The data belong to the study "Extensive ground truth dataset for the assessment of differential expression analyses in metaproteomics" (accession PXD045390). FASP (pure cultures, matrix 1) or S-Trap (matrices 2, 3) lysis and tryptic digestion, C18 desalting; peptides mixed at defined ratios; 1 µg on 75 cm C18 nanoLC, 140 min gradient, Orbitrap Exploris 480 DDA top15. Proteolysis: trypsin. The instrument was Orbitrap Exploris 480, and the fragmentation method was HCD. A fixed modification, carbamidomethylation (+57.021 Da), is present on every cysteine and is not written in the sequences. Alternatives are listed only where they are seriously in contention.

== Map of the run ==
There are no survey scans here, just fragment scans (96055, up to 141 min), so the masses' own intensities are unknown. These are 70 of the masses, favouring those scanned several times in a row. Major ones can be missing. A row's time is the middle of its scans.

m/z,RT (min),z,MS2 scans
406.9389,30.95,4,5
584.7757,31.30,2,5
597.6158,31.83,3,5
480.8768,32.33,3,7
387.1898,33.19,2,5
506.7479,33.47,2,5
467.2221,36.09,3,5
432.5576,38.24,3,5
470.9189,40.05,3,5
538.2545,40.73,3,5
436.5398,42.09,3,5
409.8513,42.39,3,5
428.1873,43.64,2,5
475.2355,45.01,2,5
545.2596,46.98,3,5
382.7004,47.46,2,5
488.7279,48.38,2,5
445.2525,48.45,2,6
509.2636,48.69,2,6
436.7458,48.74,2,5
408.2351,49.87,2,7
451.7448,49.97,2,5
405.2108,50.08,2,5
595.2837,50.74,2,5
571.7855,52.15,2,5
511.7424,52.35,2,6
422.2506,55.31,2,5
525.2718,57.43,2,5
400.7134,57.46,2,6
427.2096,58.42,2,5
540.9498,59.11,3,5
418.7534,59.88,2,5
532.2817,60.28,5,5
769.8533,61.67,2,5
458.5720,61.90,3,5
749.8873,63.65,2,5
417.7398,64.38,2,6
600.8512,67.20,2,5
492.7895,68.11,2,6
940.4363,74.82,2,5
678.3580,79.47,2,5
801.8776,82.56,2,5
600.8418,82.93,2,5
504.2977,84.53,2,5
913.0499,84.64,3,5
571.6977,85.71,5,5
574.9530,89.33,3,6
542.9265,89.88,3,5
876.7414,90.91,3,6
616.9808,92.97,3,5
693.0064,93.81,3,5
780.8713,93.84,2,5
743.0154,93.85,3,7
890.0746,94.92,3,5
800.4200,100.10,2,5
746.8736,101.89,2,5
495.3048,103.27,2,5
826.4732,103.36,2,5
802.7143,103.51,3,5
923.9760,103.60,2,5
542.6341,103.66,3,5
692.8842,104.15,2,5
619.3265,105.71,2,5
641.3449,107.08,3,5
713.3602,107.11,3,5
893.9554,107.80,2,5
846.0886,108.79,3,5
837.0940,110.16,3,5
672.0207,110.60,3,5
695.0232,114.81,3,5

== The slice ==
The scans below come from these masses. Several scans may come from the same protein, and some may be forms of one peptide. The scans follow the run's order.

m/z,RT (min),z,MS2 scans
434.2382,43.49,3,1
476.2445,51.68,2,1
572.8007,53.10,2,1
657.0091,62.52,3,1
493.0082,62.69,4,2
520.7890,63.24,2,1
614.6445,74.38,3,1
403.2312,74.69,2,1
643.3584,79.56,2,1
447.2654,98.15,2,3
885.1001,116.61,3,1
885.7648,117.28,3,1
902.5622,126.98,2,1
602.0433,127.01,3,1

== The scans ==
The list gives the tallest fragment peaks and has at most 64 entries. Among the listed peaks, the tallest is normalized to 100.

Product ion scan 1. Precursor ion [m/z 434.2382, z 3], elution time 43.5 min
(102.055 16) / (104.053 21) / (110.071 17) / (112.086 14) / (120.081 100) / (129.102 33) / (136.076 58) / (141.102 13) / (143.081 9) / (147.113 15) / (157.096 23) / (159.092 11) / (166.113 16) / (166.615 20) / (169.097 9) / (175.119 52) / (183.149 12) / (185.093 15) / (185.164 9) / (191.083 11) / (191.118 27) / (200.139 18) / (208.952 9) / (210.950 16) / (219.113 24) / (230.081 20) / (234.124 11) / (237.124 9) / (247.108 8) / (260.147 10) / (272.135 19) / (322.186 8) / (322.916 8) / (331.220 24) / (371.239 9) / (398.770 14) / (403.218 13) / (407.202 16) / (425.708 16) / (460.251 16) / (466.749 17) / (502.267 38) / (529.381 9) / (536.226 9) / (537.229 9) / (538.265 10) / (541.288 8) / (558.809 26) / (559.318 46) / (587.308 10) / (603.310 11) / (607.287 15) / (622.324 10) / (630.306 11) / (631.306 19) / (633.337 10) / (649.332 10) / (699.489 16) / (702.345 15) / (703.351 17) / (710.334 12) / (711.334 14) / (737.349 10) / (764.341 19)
Fragment assignments:
175.119: y1+
502.267: y10++
558.809: y11++
331.220: y2+
157.096: a2+
466.749: y9++
166.113: y2++
102.055: Imm-E
185.093: b2+
112.086: Imm-R-NH3
Peptide: SPLASSAIEGGRR
Probability correct: 60%

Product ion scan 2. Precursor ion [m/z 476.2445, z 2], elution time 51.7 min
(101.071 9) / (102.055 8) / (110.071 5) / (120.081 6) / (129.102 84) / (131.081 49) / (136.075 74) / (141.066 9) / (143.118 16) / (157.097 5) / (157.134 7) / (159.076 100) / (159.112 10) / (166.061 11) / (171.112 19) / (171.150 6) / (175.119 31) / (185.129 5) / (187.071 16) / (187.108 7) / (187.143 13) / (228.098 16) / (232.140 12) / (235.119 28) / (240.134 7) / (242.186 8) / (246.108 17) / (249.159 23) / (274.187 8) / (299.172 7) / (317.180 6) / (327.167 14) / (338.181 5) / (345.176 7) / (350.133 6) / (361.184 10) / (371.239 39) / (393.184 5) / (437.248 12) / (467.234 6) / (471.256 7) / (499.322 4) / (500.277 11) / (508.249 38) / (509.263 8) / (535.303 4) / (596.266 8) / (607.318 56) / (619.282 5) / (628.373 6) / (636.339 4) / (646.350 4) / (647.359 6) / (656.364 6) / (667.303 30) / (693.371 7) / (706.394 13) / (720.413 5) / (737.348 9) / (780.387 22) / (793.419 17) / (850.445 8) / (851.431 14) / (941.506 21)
Fragment assignments:
159.076: b2+
607.318: y5+
131.081: a2+
508.249: y4+
175.119: y1+
246.108: b3+
793.419: y7+
228.098: b3-H2O+
327.167: b4-H2O+
706.394: y6+
232.140: y2+
361.184: y3+
141.066: b2-H2O+
850.445: y8+
102.055: Imm-E
345.176: b4+
120.081: Imm-F
317.180: a4+
Peptide: TGSVVFEGR
Probability correct: 90%
Probable co-eluting peptide: SAPHPEIGQAYVR [z=3] - y2+ 274.187, b4+ 393.184, y3+ 437.248, b6+ 619.282, y6+ 693.371

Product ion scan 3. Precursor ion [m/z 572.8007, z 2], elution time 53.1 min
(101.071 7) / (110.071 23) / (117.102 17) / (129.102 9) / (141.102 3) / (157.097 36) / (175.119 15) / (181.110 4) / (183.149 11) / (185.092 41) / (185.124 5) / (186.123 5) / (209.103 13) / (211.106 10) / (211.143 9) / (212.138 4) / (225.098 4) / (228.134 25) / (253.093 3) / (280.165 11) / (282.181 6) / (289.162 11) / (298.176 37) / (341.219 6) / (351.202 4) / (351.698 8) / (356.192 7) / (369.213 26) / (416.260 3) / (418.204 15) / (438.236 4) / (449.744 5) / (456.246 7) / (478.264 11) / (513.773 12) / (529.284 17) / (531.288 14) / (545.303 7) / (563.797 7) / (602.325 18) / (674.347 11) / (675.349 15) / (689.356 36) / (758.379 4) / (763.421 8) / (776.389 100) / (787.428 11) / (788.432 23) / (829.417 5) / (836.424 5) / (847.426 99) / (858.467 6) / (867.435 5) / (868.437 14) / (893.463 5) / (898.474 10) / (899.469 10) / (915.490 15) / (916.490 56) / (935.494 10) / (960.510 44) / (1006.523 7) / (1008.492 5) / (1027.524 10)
Fragment assignments:
776.389: y8+
847.426: y9+
960.510: y10+
185.092: b2+
298.176: b3+
157.097: a2+
689.356: y7+
369.213: b4+
602.325: y6+
529.284: y11++
175.119: y1+
418.204: y4+
531.288: y5+
280.165: b3-H2O+
289.162: y3+
183.149: internal-PL-CO
211.143: internal-PL
563.797: precursor-H2O++
456.246: b5+
341.219: a4+
282.181: internal-PLA
829.417: y9-H2O+
438.236: b5-H2O+
351.202: b4-H2O+
758.379: y8-H2O+
Peptide: SPLASSAIEGGR
Probability correct: 99%
Probable co-eluting peptide: VQQLEEQLR [z=2] - b2+ 228.134, b3+ 356.192, y3+ 416.260, y4+ 545.303, y5+ 674.347, y6+ 787.428, y7+ 915.490

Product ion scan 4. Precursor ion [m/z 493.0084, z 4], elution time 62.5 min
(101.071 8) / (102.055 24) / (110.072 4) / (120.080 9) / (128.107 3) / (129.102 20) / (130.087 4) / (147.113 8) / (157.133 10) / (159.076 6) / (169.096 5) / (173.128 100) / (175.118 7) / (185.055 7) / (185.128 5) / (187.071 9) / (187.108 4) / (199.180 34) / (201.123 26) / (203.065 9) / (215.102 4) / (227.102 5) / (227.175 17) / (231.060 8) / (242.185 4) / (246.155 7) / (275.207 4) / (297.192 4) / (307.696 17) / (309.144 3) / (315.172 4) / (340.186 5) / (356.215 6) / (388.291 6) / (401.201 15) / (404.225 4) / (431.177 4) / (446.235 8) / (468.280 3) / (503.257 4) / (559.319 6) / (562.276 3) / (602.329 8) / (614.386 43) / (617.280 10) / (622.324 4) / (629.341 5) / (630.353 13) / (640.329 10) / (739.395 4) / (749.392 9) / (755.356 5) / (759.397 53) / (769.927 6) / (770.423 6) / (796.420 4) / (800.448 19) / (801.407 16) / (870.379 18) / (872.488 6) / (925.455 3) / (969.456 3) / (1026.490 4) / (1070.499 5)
Fragment assignments:
173.128: a2+
614.386: y5+
201.123: b2+
102.055: Imm-E
129.102: y1-H2O+
800.448: y7+
307.696: y5++
640.329: internal-PAKLDD
147.113: y1+
770.423: y14++ isotope
388.291: y3+
769.927: y14++
1070.499: b10+
340.186: internal-PEL
431.177: b4+
130.087: y1-NH3+
297.192: internal-PAK
275.207: y2+
468.280: internal-PELK
Peptide: TVDDPAKLDDVGEPELKK
Probability correct: 90%
Probable co-eluting peptide: IIEAIAEAR [z=2] - y1+ 175.118, b2+ 227.175, y2+ 246.155, b3+ 356.215, y4+ 446.235, y5+ 559.319, y6+ 630.353, y7+ 759.397

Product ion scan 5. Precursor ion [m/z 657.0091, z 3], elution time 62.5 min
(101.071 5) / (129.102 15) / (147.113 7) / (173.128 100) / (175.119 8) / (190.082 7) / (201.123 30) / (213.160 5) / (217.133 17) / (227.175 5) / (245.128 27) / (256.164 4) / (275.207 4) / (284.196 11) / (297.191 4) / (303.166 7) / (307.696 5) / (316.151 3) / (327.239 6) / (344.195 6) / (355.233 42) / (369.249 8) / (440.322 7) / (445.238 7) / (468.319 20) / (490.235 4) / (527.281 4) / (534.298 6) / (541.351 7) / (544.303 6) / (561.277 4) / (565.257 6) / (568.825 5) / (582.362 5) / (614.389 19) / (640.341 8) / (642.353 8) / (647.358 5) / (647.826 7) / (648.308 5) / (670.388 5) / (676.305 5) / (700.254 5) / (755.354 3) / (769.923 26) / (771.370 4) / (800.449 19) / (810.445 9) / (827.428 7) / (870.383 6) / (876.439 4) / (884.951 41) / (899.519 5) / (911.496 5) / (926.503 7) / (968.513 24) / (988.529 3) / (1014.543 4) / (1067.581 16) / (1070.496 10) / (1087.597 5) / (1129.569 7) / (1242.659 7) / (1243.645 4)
The same neutral mass as scan 4, in a different charge state and at about the same time. Shared peaks include scan 4's b2+, b10+, y1+, y2+, y5+, y5++, y7+ and y14++.
Fragment assignments:
173.128: a2+
884.951: y16++
201.123: b2+
769.923: y14++
800.449: y7+
614.389: y5+
129.102: y1-H2O+
1070.496: b10+
1129.569: y10+
1242.659: y11+
147.113: y1+
899.519: y8+
307.696: y5++
876.439: y16-NH3++
1014.543: y9+
297.191: internal-PAK
275.207: y2+
316.151: b3+
Peptide: TVDDPAKLDDVGEPELKK
Probability correct: 99%

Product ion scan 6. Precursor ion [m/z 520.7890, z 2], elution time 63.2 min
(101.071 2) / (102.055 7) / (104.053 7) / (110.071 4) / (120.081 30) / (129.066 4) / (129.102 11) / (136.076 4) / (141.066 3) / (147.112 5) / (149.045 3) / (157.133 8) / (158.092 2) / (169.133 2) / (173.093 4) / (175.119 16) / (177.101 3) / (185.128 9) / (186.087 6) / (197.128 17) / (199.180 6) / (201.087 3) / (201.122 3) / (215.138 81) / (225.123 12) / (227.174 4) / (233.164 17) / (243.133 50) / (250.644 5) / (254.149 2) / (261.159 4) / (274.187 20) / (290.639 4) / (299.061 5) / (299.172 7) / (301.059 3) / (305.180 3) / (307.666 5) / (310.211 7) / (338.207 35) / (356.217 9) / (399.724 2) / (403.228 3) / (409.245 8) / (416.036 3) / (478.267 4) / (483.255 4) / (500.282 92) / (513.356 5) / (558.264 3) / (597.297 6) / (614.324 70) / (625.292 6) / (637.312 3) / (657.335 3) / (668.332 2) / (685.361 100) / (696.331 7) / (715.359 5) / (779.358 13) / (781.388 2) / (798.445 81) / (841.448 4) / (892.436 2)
Fragment assignments:
685.361: y6+
500.282: y4+
215.138: a2+
798.445: y7+
614.324: y5+
243.133: b2+
338.207: b3-H2O+
274.187: y2+
175.119: y1+
225.123: b2-H2O+
356.217: b3+
185.128: internal-LA
157.133: internal-LA-CO
409.245: b4-H2O+
299.172: internal-LAN
102.055: a1+
186.087: internal-AN
597.297: y5-NH3+
199.180: internal-LL-CO
250.644: y4++
307.666: y5++
483.255: y4-NH3+
227.174: internal-LL
403.228: y3+
158.092: y1-NH3+
668.332: y6-NH3+
399.724: y7++
Peptide: ELLANPEVR
Probability correct: 99%

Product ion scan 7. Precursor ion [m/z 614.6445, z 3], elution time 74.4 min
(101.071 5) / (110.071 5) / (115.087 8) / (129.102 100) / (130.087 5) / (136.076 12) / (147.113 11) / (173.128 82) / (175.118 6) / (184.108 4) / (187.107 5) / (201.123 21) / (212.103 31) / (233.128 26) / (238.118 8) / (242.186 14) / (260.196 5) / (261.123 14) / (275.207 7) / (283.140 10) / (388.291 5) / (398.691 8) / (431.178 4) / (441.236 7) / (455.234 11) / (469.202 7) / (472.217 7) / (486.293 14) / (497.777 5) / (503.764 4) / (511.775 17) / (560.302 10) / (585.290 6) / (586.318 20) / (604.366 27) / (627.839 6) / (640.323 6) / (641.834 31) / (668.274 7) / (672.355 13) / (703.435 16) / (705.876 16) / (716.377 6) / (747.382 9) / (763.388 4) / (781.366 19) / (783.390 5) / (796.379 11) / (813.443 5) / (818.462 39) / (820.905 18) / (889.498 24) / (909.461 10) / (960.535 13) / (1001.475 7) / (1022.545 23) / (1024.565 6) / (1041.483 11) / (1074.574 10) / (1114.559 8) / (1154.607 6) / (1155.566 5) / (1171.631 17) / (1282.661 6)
Fragment assignments:
129.102: y1-H2O+
173.128: a2+
201.123: b2+
820.905: y15++
705.876: y13++
486.293: y4+
242.186: y2-H2O+
672.355: y6+
147.113: y1+
1114.559: y10+
1001.475: y9+
585.290: b11++
260.196: y2+
130.087: y1-NH3+
763.388: y14++
431.178: b4+
Peptide: TVDDPAKLDDVGEPELK via the M+1 peak
Probability correct: 99%

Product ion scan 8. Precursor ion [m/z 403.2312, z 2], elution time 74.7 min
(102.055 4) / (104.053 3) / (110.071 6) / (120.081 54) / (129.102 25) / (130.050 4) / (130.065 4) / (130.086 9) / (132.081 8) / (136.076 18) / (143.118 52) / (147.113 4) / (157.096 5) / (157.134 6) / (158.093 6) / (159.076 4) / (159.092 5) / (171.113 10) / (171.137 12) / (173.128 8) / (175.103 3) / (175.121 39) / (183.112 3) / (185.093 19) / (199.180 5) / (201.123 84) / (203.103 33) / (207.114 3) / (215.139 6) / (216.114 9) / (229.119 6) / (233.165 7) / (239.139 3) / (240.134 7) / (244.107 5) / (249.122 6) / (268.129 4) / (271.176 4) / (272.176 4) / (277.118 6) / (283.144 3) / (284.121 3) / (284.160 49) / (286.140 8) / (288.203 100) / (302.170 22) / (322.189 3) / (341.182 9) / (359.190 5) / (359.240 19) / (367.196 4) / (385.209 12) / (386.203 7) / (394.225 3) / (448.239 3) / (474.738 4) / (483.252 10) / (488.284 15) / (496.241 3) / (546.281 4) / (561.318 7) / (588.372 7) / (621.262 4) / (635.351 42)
Fragment assignments:
288.203: y2+
120.081: Imm-F
143.118: a2+
635.351: y5+
175.121: y1+
359.240: y3+
488.284: y4+
171.113: b2+
249.122: internal-FE-CO
158.093: y1-NH3+
277.118: internal-FE
271.176: y2-NH3+
102.055: Imm-E
394.225: precursor-H2O++
Peptide: GIFEAIR
Probability correct: 85%

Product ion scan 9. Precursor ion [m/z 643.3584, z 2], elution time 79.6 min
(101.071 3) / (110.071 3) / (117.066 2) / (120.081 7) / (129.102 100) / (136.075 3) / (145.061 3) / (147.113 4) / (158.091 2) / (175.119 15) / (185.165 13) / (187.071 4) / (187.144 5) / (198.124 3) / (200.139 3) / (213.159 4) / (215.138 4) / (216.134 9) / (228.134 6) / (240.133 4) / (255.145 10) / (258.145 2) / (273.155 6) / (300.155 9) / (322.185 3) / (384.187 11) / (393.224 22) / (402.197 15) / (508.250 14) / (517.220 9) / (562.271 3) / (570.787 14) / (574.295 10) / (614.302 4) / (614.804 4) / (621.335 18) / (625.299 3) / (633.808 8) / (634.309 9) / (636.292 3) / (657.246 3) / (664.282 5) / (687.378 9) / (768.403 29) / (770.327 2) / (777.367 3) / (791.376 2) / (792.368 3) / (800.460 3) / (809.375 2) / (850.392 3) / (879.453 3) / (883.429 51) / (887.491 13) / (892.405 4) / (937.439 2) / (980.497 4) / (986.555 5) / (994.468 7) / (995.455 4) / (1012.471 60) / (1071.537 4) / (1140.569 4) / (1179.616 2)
Fragment assignments:
129.102: y1-H2O+
887.491: y10+
574.295: y7+
300.155: b3+
687.378: y8+
986.555: y11+
187.071: b2+
147.113: y1+
800.460: y9+
258.145: y3-NH3+
Peptide: GEIVSLIGANGAGK
Probability correct: 90%
Probable co-eluting peptide: GSKEDFLDAFR [z=2] - b2+ 145.061, y1+ 175.119, b3+ 273.155, y2+ 322.185, y3+ 393.224, b4+ 402.197, y4+ 508.250, b5+ 517.220, y5+ 621.335, y6+ 768.403, y7+ 883.429, b8+ 892.405, y8+ 1012.471, y9+ 1140.569

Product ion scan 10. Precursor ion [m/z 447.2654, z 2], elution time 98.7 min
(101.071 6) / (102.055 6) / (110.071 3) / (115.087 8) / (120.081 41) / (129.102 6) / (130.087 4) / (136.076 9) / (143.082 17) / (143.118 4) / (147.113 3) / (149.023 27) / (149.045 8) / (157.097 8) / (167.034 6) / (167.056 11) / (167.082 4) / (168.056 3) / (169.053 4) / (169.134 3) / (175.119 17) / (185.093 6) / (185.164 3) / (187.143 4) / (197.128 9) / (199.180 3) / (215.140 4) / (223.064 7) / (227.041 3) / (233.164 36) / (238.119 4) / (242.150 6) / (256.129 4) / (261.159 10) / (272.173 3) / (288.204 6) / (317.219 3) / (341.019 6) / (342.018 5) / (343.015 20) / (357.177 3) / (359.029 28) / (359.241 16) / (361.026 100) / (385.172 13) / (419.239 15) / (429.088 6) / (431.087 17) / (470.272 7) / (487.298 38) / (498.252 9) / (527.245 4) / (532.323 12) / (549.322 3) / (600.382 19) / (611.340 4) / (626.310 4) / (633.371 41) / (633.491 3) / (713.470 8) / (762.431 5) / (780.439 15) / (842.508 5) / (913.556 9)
Fragment assignments:
120.081: Imm-F
633.371: y5+
233.164: a2+
175.119: y1+
780.439: y6+
419.239: y3+
532.323: y4+
261.159: b2+
762.431: y6-H2O+
272.173: y2+
Peptide: IFTLFPR
Probability correct: 98%
Probable co-eluting peptide: AAVPSAELLQAIR [z=3] - b2+ 143.082, b3+ 242.150, y2+ 288.204, y3+ 359.241, y4+ 487.298, y5+ 600.382, b7+ 626.310, y6+ 713.470, y7+ 842.508

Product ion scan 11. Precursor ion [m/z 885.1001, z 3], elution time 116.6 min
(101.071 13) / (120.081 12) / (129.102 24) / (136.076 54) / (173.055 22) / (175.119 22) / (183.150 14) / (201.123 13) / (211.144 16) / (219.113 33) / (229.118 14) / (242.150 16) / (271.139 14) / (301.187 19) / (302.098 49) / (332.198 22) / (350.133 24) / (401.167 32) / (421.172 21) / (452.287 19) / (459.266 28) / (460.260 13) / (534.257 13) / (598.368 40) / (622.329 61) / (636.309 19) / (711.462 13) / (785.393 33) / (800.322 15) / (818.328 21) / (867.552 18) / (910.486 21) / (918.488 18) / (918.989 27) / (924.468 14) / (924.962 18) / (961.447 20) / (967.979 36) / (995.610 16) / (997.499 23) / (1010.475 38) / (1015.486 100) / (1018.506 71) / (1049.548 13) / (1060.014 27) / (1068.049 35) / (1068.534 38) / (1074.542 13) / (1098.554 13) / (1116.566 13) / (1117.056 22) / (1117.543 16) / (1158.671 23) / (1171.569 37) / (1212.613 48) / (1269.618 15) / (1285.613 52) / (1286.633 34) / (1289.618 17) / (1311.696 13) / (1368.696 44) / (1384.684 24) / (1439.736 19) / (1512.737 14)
Fragment assignments:
1015.486: y8+
622.329: y5+
136.076: Imm-Y
1285.613: y11+
302.098: b3+
1368.696: b13+
1171.569: y10+
785.393: y6+
401.167: b4+
459.266: y4+
918.989: y16++ isotope
1384.684: y12+
173.055: b2+
175.119: y1+
818.328: b8+
452.287: internal-QPLL
918.488: y16++
1289.618: y23-H2O++
242.150: internal-LQ
211.144: internal-PL
1269.618: b12+
800.322: b8-H2O+
271.139: internal-VNG
229.118: internal-EV
1512.737: y13+
183.150: internal-PL-CO
101.071: Imm-Q
201.123: internal-EV-CO
Peptide: GDEVMTGQPLLQVNGVETYYGNIR
Probability correct: 99%
Probable co-eluting peptide: AFLAGVNTSSLVETFSK [z=2] - b2+ 219.113, b3+ 332.198, y8+ 910.486, y11+ 1212.613, y14+ 1439.736

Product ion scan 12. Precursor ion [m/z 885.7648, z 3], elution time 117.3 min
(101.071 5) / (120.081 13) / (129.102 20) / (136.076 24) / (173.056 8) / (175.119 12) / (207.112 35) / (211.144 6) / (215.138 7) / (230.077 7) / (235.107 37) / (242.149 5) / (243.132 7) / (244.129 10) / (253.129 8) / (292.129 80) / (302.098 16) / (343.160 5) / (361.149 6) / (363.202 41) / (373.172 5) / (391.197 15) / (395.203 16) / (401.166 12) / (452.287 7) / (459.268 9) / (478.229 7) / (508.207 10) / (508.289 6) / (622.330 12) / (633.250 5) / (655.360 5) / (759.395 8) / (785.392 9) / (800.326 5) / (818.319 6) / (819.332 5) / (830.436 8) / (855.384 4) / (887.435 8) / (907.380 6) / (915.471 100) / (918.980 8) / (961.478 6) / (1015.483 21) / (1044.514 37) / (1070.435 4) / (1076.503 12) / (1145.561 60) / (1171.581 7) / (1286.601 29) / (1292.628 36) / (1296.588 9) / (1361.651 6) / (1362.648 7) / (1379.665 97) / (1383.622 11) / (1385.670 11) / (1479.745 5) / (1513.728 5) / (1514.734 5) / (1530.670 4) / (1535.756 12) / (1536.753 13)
Fragment assignments:
1286.601: y11+
136.076: Imm-Y
1015.483: y8+
302.098: b3+
401.166: b4+
622.330: y5+
175.119: y1+
1385.670: y12+
785.392: y6+
459.268: y4+
173.056: b2+
918.980: y16++
1171.581: y10+
101.071: Imm-Q
1514.734: y13+ isotope
1513.728: y13+
373.172: a4+
633.250: b6+
800.326: b8-H2O+
Peptide: GDEVMTGQPLLQVN[Deamidated]GVETYYGNIR via the M+1 peak
Probability correct: 90%

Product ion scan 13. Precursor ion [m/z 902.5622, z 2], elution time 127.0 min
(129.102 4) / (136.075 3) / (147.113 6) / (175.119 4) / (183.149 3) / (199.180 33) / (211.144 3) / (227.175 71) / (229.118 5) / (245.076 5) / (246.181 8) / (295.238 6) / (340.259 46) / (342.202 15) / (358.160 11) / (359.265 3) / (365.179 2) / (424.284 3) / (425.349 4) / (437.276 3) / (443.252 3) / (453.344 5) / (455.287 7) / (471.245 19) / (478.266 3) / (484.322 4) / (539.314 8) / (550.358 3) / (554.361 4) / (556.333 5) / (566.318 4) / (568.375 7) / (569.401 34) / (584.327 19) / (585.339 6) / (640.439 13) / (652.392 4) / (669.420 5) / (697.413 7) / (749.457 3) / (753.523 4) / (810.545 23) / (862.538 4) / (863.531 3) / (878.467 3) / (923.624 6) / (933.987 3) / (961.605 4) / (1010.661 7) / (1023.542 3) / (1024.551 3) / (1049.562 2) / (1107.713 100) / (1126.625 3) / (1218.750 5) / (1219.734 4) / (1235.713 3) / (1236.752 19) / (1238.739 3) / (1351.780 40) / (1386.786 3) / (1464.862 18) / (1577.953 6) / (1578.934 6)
Fragment assignments:
1107.713: y11+
227.175: b2+
340.259: b3+
1351.780: y13+
569.401: y5+
199.180: a2+
810.545: y8+
1236.752: y12+
471.245: internal-LLDE
1464.862: y14+
342.202: internal-LLD
640.439: y6+
358.160: internal-LDE
246.181: y2+
455.287: internal-LLLD
697.413: b6+
1010.661: y10+
568.375: b5+
147.113: y1+
923.624: y9+
1577.953: y15+
229.118: internal-LD
245.076: internal-DE
1218.750: y12-H2O+
669.420: a6+
453.344: b4+
753.523: y7+
554.361: y11++
1219.734: y12-NH3+
129.102: y1-H2O+
425.349: a4+
211.144: internal-PL
550.358: b5-H2O+
1235.713: b12+
183.149: internal-PL-CO
359.265: y3+
Peptide: LLLLDEPSLGLAPLIVK
Probability correct: 99%

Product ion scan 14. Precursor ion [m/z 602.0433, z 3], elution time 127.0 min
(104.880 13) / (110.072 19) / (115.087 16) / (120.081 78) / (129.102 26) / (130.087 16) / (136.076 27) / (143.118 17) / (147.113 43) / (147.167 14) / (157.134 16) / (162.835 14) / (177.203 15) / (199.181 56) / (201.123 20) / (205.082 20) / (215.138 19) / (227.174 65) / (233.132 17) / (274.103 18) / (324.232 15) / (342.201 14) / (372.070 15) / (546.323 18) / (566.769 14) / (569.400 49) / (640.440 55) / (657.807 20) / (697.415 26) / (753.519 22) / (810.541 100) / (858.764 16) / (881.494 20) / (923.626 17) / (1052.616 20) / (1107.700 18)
The same neutral mass as scan 13, in a different charge state and at about the same time. The peaks in common include scan 13's b6+, y1+, y5+, y6+, y7+, y8+, y9+ and y11+.
Fragment assignments:
810.541: y8+
227.174: b2+
199.181: a2+
640.440: y6+
569.400: y5+
147.113: y1+
697.415: b6+
129.102: y1-H2O+
753.519: y7+
881.494: b8+
201.123: internal-SL
1107.700: y11+
923.626: y9+
130.087: y1-NH3+
342.201: internal-LLD
Peptide: LLLLDEPSLGLAPLIVK
Probability correct: 99%

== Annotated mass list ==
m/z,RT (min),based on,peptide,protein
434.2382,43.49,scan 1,SPLASSAIEGGRR (uncertain),"Uncharacterized protein (Q1MKW7), if the peptide is right"
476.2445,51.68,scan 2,TGSVVFEGR,BraG
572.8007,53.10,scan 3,SPLASSAIEGGR,Uncharacterized protein (Q1MKW7)
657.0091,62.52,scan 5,TVDDPAKLDDVGEPELKK,Uncharacterized protein (Q1MKW7)
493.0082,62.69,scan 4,TVDDPAKLDDVGEPELKK,Uncharacterized protein (Q1MKW7)
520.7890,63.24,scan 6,ELLANPEVR,BraG
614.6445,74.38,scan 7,TVDDPAKLDDVGEPELK via the M+1 peak,Uncharacterized protein (Q1MKW7)
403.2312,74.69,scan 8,GIFEAIR,BraG
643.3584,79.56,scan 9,GEIVSLIGANGAGK,BraG
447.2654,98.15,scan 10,IFTLFPR,BraG
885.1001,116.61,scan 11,GDEVMTGQPLLQVNGVETYYGNIR,BraG
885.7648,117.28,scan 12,GDEVMTGQPLLQVN[Deamidated]GVETYYGNIR via the M+1 peak,BraG
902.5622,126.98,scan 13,LLLLDEPSLGLAPLIVK,BraG
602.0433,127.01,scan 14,LLLLDEPSLGLAPLIVK,BraG

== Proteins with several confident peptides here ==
- Scans 2, 6, 8, 9, 10, 11, 12, 13 and 14: 7 peptides of ATP-binding component of a broad range amino acid ABC transporter (BraG, Q1MCU3, Rhizobium johnstonii). These scans cover residues 2-25, 37-50, 65-73, 126-132, 164-187 and 230-238 of its 247 residues.
- Scans 3, 4, 5 and 7: 3 peptides of Uncharacterized protein (RL0890, Q1MKW7, Rhizobium johnstonii). These scans cover residues 164-175 and 212-229 of its 251 residues. Scan 1 may belong here too.